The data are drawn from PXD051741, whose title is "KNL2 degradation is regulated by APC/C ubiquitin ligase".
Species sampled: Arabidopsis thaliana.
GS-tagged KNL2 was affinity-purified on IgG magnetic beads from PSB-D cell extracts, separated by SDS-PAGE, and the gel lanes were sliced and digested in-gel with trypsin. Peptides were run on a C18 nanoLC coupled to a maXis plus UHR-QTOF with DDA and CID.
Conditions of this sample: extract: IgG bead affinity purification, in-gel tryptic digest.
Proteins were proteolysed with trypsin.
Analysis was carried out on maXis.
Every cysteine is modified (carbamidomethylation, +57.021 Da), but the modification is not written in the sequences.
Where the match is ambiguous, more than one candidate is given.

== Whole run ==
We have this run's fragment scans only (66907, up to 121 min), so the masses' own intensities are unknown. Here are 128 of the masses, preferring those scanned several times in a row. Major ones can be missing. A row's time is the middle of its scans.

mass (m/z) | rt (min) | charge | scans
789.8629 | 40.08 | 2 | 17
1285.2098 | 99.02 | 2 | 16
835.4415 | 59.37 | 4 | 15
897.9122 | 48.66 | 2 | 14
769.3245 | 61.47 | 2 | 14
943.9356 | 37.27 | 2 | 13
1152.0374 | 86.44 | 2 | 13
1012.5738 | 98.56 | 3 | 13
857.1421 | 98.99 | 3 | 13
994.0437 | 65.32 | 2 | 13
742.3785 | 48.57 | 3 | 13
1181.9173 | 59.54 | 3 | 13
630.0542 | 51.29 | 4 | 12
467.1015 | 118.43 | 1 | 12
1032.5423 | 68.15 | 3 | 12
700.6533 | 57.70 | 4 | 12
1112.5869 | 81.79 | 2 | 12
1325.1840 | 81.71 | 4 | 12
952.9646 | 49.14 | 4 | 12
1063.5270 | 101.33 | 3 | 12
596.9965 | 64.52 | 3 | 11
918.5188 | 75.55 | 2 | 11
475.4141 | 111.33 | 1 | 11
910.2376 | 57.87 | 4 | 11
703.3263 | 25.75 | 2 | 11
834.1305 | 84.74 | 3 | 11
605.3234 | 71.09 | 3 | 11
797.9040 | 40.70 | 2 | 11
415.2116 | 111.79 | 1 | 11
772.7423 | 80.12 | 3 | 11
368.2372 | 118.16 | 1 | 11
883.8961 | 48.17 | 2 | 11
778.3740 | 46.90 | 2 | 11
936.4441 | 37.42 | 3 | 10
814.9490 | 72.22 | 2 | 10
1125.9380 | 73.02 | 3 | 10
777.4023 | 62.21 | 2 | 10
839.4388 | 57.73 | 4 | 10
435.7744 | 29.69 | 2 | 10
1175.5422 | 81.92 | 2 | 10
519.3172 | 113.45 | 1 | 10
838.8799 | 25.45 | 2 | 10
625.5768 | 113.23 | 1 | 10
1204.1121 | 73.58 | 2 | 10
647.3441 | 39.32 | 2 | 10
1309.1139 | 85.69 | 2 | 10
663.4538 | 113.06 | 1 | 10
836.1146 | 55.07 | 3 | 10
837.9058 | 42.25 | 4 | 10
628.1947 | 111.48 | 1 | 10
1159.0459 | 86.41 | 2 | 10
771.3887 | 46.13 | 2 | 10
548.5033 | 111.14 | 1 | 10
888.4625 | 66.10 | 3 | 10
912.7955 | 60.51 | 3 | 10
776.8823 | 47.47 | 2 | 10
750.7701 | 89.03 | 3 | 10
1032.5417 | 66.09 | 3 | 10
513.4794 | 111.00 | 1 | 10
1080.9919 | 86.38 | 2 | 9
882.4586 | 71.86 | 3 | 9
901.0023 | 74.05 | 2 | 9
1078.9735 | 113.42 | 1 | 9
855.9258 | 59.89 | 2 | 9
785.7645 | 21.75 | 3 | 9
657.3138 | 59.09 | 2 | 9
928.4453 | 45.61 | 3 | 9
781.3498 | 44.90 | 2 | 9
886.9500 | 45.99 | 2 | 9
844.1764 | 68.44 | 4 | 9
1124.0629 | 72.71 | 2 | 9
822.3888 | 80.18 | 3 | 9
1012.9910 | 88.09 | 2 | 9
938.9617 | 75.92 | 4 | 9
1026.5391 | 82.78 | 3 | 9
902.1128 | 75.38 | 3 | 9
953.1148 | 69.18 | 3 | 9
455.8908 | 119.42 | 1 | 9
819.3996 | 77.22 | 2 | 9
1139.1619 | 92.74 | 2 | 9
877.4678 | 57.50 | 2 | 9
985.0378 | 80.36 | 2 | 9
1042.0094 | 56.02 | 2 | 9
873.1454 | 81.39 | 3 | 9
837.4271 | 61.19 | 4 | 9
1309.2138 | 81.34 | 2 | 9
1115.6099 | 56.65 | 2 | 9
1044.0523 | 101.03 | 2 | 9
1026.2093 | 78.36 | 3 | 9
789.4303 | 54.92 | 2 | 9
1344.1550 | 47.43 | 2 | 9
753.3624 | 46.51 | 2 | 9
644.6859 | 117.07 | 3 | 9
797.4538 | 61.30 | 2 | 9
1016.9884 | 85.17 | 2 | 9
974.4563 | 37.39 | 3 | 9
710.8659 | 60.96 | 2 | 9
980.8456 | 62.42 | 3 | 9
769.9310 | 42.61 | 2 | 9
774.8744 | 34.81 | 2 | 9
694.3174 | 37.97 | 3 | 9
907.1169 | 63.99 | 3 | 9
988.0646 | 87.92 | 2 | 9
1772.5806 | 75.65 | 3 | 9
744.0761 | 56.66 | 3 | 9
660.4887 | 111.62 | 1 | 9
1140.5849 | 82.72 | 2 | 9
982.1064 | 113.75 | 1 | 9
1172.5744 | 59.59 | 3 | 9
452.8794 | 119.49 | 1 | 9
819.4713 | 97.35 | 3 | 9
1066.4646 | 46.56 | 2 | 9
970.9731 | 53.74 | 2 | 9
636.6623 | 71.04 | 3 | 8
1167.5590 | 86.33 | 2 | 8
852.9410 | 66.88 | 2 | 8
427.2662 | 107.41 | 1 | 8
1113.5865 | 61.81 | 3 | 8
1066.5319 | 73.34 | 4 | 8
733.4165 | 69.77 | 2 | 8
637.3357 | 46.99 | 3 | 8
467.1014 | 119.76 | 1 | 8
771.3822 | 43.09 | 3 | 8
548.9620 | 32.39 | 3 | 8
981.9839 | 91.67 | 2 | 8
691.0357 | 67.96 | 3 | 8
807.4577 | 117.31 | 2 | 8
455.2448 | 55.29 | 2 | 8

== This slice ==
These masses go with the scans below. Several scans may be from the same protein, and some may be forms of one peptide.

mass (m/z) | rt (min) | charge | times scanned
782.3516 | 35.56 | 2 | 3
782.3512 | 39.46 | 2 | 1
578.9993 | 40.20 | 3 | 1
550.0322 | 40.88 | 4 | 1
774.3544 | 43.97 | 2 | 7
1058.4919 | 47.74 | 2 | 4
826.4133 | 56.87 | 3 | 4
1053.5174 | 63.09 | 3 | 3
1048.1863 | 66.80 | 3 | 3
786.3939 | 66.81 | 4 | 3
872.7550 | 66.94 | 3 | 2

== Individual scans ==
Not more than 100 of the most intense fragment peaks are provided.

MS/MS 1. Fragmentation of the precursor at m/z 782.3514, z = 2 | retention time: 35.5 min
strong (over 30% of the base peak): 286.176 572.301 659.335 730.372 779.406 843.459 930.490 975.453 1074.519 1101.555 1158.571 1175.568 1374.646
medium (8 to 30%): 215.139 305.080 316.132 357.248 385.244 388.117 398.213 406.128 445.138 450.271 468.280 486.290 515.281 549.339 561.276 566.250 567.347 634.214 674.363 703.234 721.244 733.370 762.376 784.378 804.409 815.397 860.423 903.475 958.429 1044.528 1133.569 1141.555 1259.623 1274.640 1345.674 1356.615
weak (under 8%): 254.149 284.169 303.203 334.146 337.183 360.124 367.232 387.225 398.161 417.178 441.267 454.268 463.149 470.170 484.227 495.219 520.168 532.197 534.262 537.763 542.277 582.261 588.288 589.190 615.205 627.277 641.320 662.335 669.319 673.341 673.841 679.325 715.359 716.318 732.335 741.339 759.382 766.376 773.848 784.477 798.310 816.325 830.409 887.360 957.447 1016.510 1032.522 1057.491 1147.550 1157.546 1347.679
Peptide: (ac)-M(ox)DTGGNSLASGPDGVK - very high
Labelled peaks: 286.18: y3-NH3, 303.20: y3, 305.08: b2, 388.12: b3-H2O, 406.13: b3, 445.14: b4-H2O, 463.15: b4, 515.28: y5, 520.17: b5, 542.28: y12-H2O²⁺, 572.30: y6, 634.21: b6, 641.32: y7-H2O, 659.34: y7, 703.23: b7-H2O, 721.24: b7, 730.37: y8, 816.33: b8-H2O, 843.46: y9, 887.36: b9-H2O, 930.49: y10, 1044.53: y11, 1101.56: y12, 1141.56: y13-NH3, 1158.57: y13, 1259.62: y14, 1374.65: y15

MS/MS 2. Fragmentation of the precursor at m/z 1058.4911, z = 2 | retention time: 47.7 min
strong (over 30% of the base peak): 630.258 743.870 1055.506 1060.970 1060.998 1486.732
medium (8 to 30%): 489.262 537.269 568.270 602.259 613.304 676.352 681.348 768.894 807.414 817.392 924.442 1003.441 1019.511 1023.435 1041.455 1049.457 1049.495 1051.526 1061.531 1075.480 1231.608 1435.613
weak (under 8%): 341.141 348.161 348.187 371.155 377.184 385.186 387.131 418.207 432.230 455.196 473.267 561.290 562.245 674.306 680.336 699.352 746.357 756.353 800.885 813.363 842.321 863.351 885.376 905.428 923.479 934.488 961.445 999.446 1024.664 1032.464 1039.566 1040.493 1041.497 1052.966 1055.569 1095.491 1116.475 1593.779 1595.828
Peptide: FGDYFPGTGHIQDIGYGSGK - high
Labelled peaks: 348.19: y4, 568.27: y6, 602.26: a5, 630.26: b5, 681.35: y7, 743.87: y15²⁺, 817.39: y16²⁺, 885.38: b8, 924.44: y9, 1019.51: y10-H2O, 1049.50: p-H2O²⁺, 1231.61: y12, 1435.61: b13, 1486.73: y15

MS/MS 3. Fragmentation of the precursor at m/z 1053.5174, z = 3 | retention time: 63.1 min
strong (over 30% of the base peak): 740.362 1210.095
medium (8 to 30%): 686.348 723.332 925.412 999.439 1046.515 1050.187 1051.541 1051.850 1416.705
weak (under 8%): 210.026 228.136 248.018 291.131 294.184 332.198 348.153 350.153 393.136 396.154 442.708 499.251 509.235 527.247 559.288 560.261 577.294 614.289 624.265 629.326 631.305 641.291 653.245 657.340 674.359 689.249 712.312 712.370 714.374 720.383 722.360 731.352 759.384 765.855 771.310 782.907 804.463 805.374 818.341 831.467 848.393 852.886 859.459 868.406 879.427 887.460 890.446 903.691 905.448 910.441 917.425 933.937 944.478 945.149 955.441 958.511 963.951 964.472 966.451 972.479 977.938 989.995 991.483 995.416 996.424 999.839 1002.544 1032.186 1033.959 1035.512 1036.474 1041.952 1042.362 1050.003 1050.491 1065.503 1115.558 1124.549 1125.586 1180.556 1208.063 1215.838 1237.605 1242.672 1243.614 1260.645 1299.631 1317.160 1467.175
Peptide: YYSLNVPLDDGIDDESYHLLFKPIM(ox)GK - low
Labelled peaks: 396.15: b3-H2O, 499.25: a4, 509.24: b4-H2O, 527.25: b4, 624.27: b5-NH3, 641.29: b5, 712.37: a6, 722.36: b6-H2O, 723.33: b6-NH3, 740.36: b6, 990.00: y17²⁺, 1032.19: p-CH4SO³⁺, 1180.56: b10, 1210.10: y21²⁺, 1299.63: b22²⁺, 1416.71: y25²⁺

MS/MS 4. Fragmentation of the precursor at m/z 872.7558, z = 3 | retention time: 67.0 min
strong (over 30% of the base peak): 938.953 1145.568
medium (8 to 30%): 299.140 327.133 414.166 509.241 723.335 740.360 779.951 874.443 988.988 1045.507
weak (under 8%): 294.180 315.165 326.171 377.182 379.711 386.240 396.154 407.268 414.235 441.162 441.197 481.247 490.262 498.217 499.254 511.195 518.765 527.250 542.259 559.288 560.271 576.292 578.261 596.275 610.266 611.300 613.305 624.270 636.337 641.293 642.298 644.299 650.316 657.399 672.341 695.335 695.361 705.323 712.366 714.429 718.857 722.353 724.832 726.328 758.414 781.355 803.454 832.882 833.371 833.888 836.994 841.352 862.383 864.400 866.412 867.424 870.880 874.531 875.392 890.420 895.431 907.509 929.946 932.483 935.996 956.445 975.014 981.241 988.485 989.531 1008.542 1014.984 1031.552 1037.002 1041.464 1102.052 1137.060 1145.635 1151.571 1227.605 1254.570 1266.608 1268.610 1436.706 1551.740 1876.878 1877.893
Peptide: YYSLNVPLDDGIDDESYHLLFK - very high
Labelled peaks: 294.18: y2, 299.14: a2, 315.17: int. SLN, 326.17: int. PLD, 327.13: b2, 396.15: b3-H2O, 407.27: y3, 414.17: b3, 414.24: int. SLNV, 441.20: int. PLDD, 498.22: int. PLDDG, 499.25: a4, 509.24: b4-H2O, 527.25: b4, 576.29: y9²⁺, 611.30: int. PLDDGI, 624.27: b5-NH3, 641.29: b5, 657.40: y5, 712.37: a6, 718.86: y12²⁺, 722.35: b6-H2O, 723.34: b6-NH3, 740.36: b6, 803.45: y6-NH3, 833.89: y14²⁺, 890.42: y15²⁺, 907.51: y7, 929.95: y16-H2O²⁺, 932.48: b8-H2O, 938.95: y16²⁺, 988.49: y17²⁺, 1037.00: y18-NH3²⁺, 1045.51: y18²⁺, 1102.05: y19²⁺, 1137.06: y20-NH3²⁺, 1145.57: y20²⁺, 1151.57: y9, 1266.61: y10, 1436.71: y12, 1551.74: y13, 1876.88: y16

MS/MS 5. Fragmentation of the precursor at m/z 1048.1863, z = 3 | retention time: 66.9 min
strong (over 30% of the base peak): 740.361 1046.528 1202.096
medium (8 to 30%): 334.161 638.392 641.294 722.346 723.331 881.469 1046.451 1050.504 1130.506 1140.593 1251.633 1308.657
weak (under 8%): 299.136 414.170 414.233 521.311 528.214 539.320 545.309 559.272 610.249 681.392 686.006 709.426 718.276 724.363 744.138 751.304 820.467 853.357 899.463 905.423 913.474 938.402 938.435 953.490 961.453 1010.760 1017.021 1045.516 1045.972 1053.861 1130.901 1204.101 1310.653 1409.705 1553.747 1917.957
Relative to scan 4, this peptide measures about 526.29 Da heavier. Recurring here: scan 4's b3, b5 and b6. Shifted by that mass, divided by the ion's charge: scan 4's y2 to 820.47 (y7 here), y16²⁺ to 1202.10 (y21²⁺ here), y17²⁺ to 1251.63 (y22²⁺ here), y18²⁺ to 1308.66 (y23²⁺ here).
Peptide: YYSLNVPLDDGIDDESYHLLFKPIMGK - high
Labelled peaks: 299.14: a2, 414.17: b3, 414.23: int. SLNV, 545.31: y5, 641.29: b5, 722.35: b6-H2O, 723.33: b6-NH3, 740.36: b6, 820.47: y7, 953.49: y16²⁺, 1202.10: y21²⁺, 1251.63: y22²⁺, 1308.66: y23²⁺

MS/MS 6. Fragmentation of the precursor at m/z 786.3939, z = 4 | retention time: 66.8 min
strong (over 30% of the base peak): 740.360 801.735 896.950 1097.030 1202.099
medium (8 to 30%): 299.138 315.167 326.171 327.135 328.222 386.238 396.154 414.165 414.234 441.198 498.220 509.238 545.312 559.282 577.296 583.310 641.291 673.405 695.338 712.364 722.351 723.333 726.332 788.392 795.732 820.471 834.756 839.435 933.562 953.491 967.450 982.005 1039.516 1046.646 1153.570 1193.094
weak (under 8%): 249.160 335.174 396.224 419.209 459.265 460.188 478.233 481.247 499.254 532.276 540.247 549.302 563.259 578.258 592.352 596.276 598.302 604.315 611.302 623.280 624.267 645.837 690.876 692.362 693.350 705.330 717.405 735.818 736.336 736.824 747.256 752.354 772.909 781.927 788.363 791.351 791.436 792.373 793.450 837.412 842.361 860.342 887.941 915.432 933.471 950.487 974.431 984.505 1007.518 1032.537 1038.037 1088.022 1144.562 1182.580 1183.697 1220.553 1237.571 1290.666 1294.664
Same neutral mass as scan 5, at another charge and at about the same time. Recurring here: scan 5's b3, b5, b6, y5, y7, y16²⁺ and y21²⁺.
Peptide: YYSLNVPLDDGIDDESYHLLFKPIMGK - very high
Labelled peaks: 299.14: a2, 315.17: int. SLN, 326.17: int. PLD, 327.14: b2, 335.17: y3, 396.15: b3-H2O, 414.17: b3, 414.23: int. SLNV, 441.20: int. PLDD, 478.23: int. YSLN, 498.22: int. PLDDG, 509.24: b4-H2O, 545.31: y5, 592.35: y10²⁺, 598.30: y15³⁺, 611.30: int. PLDDGI, 623.28: b5-H2O, 624.27: b5-NH3, 641.29: b5, 673.41: y6, 693.35: y18³⁺, 712.36: a6, 717.41: y12²⁺, 722.35: b6-H2O, 723.33: b6-NH3, 740.36: b6, 772.91: y13-H2O²⁺, 781.93: y13²⁺, 801.74: y21³⁺, 820.47: y7, 834.76: y22³⁺, 837.41: b7, 839.44: y14²⁺, 887.94: y15-H2O²⁺, 896.95: y15²⁺, 933.47: b8-NH3, 933.56: y8, 953.49: y16²⁺, 982.01: y17²⁺, 1039.52: y18²⁺, 1046.65: y9, 1088.02: y19-H2O²⁺, 1097.03: y19²⁺, 1144.56: y20-H2O²⁺, 1153.57: y20²⁺, 1183.70: y10, 1193.09: y21-H2O²⁺, 1202.10: y21²⁺, 1220.55: b11-NH3, 1237.57: b11

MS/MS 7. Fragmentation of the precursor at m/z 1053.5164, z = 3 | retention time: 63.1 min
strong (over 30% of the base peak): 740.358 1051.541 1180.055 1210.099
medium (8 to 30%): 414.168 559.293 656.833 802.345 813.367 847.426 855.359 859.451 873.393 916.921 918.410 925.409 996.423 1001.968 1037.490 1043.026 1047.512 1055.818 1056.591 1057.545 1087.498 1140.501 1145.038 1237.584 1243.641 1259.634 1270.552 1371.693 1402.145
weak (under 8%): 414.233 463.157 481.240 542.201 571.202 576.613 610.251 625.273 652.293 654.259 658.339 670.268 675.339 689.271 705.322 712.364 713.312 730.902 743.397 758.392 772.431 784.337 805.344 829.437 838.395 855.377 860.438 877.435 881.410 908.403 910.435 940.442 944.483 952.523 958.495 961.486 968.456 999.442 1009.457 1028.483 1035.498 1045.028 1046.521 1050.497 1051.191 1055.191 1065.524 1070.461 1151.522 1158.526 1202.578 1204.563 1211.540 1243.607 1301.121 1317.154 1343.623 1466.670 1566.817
Relative to scan 6, the neutral mass is about 15.98 Da heavier. Shared peaks include scan 6's b3, b6 and b11. Shifted by that mass, divided by the ion's charge: that scan's y14²⁺ to 847.43, y16²⁺ to 961.49, y18²⁺ to 1047.51, y21²⁺ to 1210.10.
Peptide: YYSLNVPLDDGIDDESYHLLFKPIM(ox)GK - low
Labelled peaks: 414.17: b3, 414.23: int. SLNV, 712.36: a6, 740.36: b6, 847.43: y14²⁺, 961.49: y16²⁺, 1047.51: y18²⁺, 1065.52: b9, 1210.10: y21²⁺, 1237.58: b11, 1259.63: y22²⁺

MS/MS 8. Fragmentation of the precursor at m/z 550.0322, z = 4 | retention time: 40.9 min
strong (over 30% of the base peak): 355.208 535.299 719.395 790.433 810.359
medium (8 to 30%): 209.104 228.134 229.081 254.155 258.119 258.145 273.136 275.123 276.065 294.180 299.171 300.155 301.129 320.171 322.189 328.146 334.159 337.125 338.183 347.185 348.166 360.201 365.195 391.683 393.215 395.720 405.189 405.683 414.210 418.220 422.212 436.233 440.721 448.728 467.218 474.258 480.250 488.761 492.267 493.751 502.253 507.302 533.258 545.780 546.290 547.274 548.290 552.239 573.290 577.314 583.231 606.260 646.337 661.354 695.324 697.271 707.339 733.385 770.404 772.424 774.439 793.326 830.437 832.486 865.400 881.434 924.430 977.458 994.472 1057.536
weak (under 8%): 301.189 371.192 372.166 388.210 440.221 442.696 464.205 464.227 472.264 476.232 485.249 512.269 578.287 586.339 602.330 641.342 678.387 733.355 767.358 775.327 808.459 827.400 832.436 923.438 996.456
Peptide: LNHGLCDIAINWAGGLHHAK - very high
Labelled peaks: 209.10: int. HA, 228.13: b2, 273.14: int. NW-CO, 275.12: int. HH, 276.07: int. CD, 299.17: int. AIN, 300.16: int. DIA, 301.13: int. NW, 338.18: y3-NH3, 347.19: b3-H2O, 348.17: b6²⁺, 355.21: y3, 360.20: y7²⁺, 365.20: b3, 372.17: int. NWA, 388.21: int. LHH, 395.72: y8²⁺, 405.19: b4-NH3, 405.68: b7²⁺, 422.21: b4, 474.26: y4-H2O, 480.25: y9-NH3²⁺, 485.25: int. AINW, 488.76: y9²⁺, 492.27: y4, 507.30: a5, 535.30: b5, 545.78: y10²⁺, 602.33: y11²⁺, 695.32: b6, 719.40: y7, 790.43: y8, 793.33: b7-NH3, 810.36: b7, 923.44: b8, 977.46: b9-NH3, 994.47: b9

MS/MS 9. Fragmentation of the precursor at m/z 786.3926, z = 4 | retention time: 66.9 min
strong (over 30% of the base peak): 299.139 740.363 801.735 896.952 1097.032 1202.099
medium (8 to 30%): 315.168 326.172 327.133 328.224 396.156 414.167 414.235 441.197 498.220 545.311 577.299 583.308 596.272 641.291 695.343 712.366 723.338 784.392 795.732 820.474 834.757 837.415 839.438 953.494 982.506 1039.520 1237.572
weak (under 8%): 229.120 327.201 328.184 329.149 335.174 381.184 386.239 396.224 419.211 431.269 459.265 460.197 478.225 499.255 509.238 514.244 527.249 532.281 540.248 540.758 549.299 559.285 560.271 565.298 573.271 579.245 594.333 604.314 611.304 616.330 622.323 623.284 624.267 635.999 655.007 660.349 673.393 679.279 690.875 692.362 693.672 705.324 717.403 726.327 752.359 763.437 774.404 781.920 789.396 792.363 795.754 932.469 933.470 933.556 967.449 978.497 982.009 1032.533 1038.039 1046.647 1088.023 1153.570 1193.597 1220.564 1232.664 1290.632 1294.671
The same neutral mass as scan 5, at another charge and at about the same time. Recurring here: that scan's b3, b5, b6, y5, y7, y16²⁺ and y21²⁺.
Peptide: YYSLNVPLDDGIDDESYHLLFKPIMGK - very high
Labelled peaks: 229.12: int. LD, 299.14: a2, 315.17: int. SLN, 326.17: int. PLD, 327.13: b2, 327.20: int. LNV, 335.17: y3, 396.16: b3-H2O, 414.17: b3, 414.24: int. SLNV, 441.20: int. PLDD, 498.22: int. PLDDG, 499.26: a4, 509.24: b4-H2O, 527.25: b4, 545.31: y5, 611.30: int. PLDDGI, 623.28: b5-H2O, 624.27: b5-NH3, 636.00: y16³⁺, 641.29: b5, 655.01: y17³⁺, 712.37: a6, 717.40: y12²⁺, 723.34: b6-NH3, 740.36: b6, 781.92: y13²⁺, 801.74: y21³⁺, 820.47: y7, 834.76: y22³⁺, 837.42: b7, 839.44: y14²⁺, 896.95: y15²⁺, 933.47: b8-NH3, 933.56: y8, 953.49: y16²⁺, 982.01: y17²⁺, 1039.52: y18²⁺, 1046.65: y9, 1088.02: y19-H2O²⁺, 1097.03: y19²⁺, 1153.57: y20²⁺, 1193.60: y21-NH3²⁺, 1202.10: y21²⁺, 1237.57: b11, 1290.63: b22-H2O²⁺

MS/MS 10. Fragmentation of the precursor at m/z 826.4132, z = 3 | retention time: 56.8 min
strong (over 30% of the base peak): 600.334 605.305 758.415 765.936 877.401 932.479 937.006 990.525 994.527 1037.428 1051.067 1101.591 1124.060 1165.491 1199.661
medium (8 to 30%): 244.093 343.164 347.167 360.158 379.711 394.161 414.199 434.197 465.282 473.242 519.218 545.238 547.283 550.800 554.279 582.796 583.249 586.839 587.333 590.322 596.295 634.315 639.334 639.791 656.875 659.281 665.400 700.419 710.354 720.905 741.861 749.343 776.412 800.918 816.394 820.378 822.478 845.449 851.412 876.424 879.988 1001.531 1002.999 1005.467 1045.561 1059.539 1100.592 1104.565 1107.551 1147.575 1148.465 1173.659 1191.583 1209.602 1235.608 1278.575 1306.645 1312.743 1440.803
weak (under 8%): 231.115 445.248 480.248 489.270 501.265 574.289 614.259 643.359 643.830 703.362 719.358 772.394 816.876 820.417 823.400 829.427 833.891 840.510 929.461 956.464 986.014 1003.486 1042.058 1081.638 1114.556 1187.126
Peptide: VMEIFRPGAVVLQCGADSLSGDR - very high
Labelled peaks: 231.12: b2, 244.09: int. GAD, 347.17: y3, 360.16: b3, 434.20: y4, 445.25: a4, 473.24: b4, 501.27: b9²⁺, 519.22: y10²⁺, 547.28: y5, 550.80: b10²⁺, 583.25: y11²⁺, 600.33: b11²⁺, 634.32: y6, 639.79: y12²⁺, 656.88: b12²⁺, 720.91: b13²⁺, 749.34: y7, 776.41: b6, 800.92: b14²⁺, 820.38: y8, 820.42: p-H2O³⁺, 829.43: b15²⁺, 851.41: y17²⁺, 877.40: y9, 929.46: y18²⁺, 1001.53: b9, 1003.00: y19²⁺, 1037.43: y10, 1059.54: y20²⁺, 1100.59: b10, 1124.06: y21²⁺, 1148.47: y11-NH3, 1165.49: y11, 1199.66: b11, 1278.58: y12, 1312.74: b12, 1440.80: b13

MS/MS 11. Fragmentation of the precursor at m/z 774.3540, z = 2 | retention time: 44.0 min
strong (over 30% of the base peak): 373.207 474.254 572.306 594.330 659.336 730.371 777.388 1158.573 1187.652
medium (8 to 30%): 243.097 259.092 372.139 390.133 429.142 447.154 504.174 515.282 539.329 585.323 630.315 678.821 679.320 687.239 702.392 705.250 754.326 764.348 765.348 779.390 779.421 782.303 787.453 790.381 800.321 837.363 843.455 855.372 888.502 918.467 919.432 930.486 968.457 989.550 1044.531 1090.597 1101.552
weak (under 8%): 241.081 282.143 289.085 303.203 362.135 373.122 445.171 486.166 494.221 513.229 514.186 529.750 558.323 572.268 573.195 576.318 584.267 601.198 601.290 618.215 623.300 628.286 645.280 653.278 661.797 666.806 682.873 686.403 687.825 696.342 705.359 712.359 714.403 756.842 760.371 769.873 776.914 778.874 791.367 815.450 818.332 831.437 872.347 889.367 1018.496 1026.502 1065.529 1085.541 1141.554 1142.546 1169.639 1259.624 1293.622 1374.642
Compared with scan 1, the neutral mass is about 15.99 Da lighter. The peaks in common include scan 1's y8, y9, y10, y11, y12, y13, y14 and y15. Shifted by that mass: scan 1's b2 to 289.09, b3 to 390.13, b4 to 447.15, b5 to 504.17, b6 to 618.22.
Peptide: (ac)-MDTGGNSLASGPDGVK - very high
Labelled peaks: 289.09: b2, 303.20: y3, 362.14: a3, 390.13: b3, 429.14: b4-H2O, 447.15: b4, 486.17: b5-H2O, 504.17: b5, 515.28: y5, 572.31: y6, 601.20: b6-NH3, 618.22: b6, 630.32: y14²⁺, 659.34: y7, 678.82: y15-H2O²⁺, 679.32: y15-NH3²⁺, 687.24: b7-H2O, 687.83: y15²⁺, 705.25: b7, 712.36: y8-H2O, 730.37: y8, 765.35: p-H2O²⁺, 800.32: b8-H2O, 818.33: b8, 843.46: y9, 872.35: b9-NH3, 889.37: b9, 930.49: y10, 1044.53: y11, 1101.55: y12, 1141.55: y13-NH3, 1158.57: y13, 1259.62: y14, 1374.64: y15

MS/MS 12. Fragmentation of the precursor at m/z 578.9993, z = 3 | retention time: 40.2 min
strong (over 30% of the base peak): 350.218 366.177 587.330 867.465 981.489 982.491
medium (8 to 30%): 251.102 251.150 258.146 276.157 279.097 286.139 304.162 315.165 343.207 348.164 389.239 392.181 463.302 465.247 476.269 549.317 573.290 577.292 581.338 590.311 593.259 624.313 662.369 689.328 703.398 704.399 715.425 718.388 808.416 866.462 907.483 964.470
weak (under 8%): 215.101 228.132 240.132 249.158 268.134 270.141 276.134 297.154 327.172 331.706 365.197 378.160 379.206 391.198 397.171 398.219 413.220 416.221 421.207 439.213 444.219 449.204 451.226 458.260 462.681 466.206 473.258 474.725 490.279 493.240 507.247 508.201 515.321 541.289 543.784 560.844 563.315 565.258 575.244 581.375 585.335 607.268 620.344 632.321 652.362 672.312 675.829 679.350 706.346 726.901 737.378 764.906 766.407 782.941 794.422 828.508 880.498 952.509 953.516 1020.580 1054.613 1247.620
Peptide: GLLQHMQVLKPFPAR - very high
Labelled peaks: 343.21: y3, 473.26: y4-NH3, 490.28: y4, 549.32: b5, 585.34: y10-NH3²⁺, 587.33: y5, 662.37: y11²⁺, 715.43: y6, 782.94: y13²⁺, 808.42: b7, 828.51: y7, 907.48: b8, 1020.58: b9

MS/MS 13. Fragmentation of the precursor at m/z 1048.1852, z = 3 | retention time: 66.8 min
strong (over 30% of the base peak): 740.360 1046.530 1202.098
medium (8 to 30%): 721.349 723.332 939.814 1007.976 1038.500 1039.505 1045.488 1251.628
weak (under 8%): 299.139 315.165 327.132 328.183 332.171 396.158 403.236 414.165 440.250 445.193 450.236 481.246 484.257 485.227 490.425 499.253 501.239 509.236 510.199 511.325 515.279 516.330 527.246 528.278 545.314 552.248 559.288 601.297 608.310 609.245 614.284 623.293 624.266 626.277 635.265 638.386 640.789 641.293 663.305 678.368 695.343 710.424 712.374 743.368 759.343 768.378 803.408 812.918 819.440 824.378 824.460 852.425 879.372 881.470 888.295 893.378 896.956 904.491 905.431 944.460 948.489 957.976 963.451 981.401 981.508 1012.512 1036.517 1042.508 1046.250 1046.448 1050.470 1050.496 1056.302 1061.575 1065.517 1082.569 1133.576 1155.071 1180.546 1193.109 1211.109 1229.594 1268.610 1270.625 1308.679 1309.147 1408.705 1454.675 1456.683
The same precursor as scan 5 and at about the same time. Shared peaks include scan 5's b3, b5, b6, y5, y21²⁺ and y22²⁺.
Peptide: YYSLNVPLDDGIDDESYHLLFKPIMGK - high
Labelled peaks: 299.14: a2, 315.17: int. SLN, 327.13: b2, 396.16: b3-H2O, 414.17: b3, 499.25: a4, 509.24: b4-H2O, 527.25: b4, 528.28: y5-NH3, 545.31: y5, 623.29: b5-H2O, 624.27: b5-NH3, 641.29: b5, 723.33: b6-NH3, 740.36: b6, 896.96: y15²⁺, 1039.51: y18²⁺, 1042.51: p-NH3³⁺, 1065.52: b9, 1180.55: b10, 1193.11: y21-H2O²⁺, 1202.10: y21²⁺, 1251.63: y22²⁺, 1408.71: y25²⁺

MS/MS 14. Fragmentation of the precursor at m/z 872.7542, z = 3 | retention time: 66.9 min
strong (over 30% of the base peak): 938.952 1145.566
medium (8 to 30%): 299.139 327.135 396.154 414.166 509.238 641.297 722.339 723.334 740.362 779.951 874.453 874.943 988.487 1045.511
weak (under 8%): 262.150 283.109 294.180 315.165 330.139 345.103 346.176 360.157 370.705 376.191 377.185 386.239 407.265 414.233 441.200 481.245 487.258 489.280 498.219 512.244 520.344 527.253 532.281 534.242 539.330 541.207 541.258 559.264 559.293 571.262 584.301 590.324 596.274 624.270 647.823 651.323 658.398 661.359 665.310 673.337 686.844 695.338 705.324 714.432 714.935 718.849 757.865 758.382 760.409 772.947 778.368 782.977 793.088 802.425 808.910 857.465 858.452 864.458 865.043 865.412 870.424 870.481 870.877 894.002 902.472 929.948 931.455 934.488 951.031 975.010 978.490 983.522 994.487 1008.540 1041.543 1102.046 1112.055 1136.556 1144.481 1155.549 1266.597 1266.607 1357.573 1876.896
Same precursor as scan 4 and at about the same time. Shared peaks include that scan's y10, y12²⁺, y16, y16²⁺, y17²⁺, y18²⁺, y19²⁺ and y20²⁺.
Peptide: YYSLNVPLDDGIDDESYHLLFK - high
Labelled peaks: 294.18: y2, 299.14: a2, 315.17: int. SLN, 327.14: b2, 396.15: b3-H2O, 407.27: y3, 414.17: b3, 414.23: int. SLNV, 441.20: int. PLDD, 498.22: int. PLDDG, 509.24: b4-H2O, 520.34: y4, 527.25: b4, 624.27: b5-NH3, 641.30: b5, 718.85: y12²⁺, 723.33: b6-NH3, 740.36: b6, 929.95: y16-H2O²⁺, 938.95: y16²⁺, 988.49: y17²⁺, 1045.51: y18²⁺, 1102.05: y19²⁺, 1136.56: y20-H2O²⁺, 1145.57: y20²⁺, 1266.60: y10, 1876.90: y16

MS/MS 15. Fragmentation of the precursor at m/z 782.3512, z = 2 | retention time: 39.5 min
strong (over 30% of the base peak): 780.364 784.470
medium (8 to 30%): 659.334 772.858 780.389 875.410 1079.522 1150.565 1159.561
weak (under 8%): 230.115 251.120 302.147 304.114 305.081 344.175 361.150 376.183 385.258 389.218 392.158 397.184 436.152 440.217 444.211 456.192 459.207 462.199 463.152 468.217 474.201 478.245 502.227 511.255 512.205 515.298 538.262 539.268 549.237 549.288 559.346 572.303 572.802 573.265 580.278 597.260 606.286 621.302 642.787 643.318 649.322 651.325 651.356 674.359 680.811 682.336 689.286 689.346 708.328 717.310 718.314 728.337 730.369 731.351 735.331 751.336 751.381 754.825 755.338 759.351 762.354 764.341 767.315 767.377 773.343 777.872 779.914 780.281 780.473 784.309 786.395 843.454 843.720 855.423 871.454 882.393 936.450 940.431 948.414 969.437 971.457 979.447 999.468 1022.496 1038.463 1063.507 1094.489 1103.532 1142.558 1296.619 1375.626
Same precursor as scan 1, but 4 min later. Shared peaks include scan 1's b2, b4, y6, y7, y8 and y9.
Peptide: (ac)-M(ox)DTGGNSLASGPDGVK - high
Labelled peaks: 305.08: b2, 463.15: b4, 572.30: y6, 621.30: y14-H2O²⁺, 659.33: y7, 730.37: y8, 773.34: p-H2O²⁺, 843.45: y9

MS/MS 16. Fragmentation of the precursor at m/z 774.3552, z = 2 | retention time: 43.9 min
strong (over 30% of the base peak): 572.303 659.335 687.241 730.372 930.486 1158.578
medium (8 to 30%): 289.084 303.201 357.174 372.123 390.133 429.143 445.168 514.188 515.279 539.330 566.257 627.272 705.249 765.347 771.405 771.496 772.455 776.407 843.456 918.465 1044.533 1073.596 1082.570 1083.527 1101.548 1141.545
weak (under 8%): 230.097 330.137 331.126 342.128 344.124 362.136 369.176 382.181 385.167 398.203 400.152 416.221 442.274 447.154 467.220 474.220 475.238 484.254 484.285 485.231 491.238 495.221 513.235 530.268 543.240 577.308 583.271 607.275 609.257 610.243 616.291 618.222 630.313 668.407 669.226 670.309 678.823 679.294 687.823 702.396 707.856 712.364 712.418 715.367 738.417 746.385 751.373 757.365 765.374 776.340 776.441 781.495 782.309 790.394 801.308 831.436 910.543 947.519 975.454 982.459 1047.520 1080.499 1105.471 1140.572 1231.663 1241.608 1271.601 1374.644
Same precursor as scan 11 and at about the same time. Recurring here: scan 11's y9, y10, y11, y12, y13, y14²⁺, y15 and y15²⁺.
Peptide: (ac)-MDTGGNSLASGPDGVK - very high
Labelled peaks: 289.08: b2, 303.20: y3, 331.13: int. DTGG, 357.17: y8-NH3²⁺, 362.14: a3, 369.18: int. PDGV, 372.12: b3-H2O, 390.13: b3, 429.14: b4-H2O, 447.15: b4, 515.28: y5, 572.30: y6, 618.22: b6, 630.31: y14²⁺, 659.34: y7, 678.82: y15-H2O²⁺, 687.24: b7-H2O, 687.82: y15²⁺, 705.25: b7, 712.36: y8-H2O, 730.37: y8, 765.35: p-H2O²⁺, 801.31: b8-NH3, 843.46: y9, 930.49: y10, 1044.53: y11, 1083.53: y12-H2O, 1101.55: y12, 1140.57: y13-H2O, 1141.55: y13-NH3, 1158.58: y13, 1241.61: y14-H2O, 1374.64: y15

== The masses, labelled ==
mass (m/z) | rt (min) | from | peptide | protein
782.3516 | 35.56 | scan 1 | (ac)-M(ox)DTGGNSLASGPDGVK | HDA19
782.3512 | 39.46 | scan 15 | (ac)-M(ox)DTGGNSLASGPDGVK | HDA19
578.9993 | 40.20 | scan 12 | GLLQHMQVLKPFPAR | HDA19
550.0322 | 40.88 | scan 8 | LNHGLCDIAINWAGGLHHAK | HDA19
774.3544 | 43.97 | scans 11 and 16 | (ac)-MDTGGNSLASGPDGVK | HDA19
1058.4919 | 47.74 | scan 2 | FGDYFPGTGHIQDIGYGSGK | HDA19
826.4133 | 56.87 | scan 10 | VMEIFRPGAVVLQCGADSLSGDR | HDA19
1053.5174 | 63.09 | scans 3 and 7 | YYSLNVPLDDGIDDESYHLLFKPIM(ox)GK (uncertain) | HDA19, if the peptide is right
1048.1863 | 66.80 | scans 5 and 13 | YYSLNVPLDDGIDDESYHLLFKPIMGK | HDA19
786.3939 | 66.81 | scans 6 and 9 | YYSLNVPLDDGIDDESYHLLFKPIMGK | HDA19
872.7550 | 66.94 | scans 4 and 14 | YYSLNVPLDDGIDDESYHLLFK | HDA19

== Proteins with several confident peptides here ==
- Scans 1, 2, 4, 5, 6, 8, 9, 10, 11, 12, 13, 14, 15 and 16: 7 peptides of Histone deacetylase 19 (HDA19, O22446). These scans cover residues 1-16, 54-68, 132-151 and 209-278 of its 501 residues. Scans 3 and 7 may belong here too.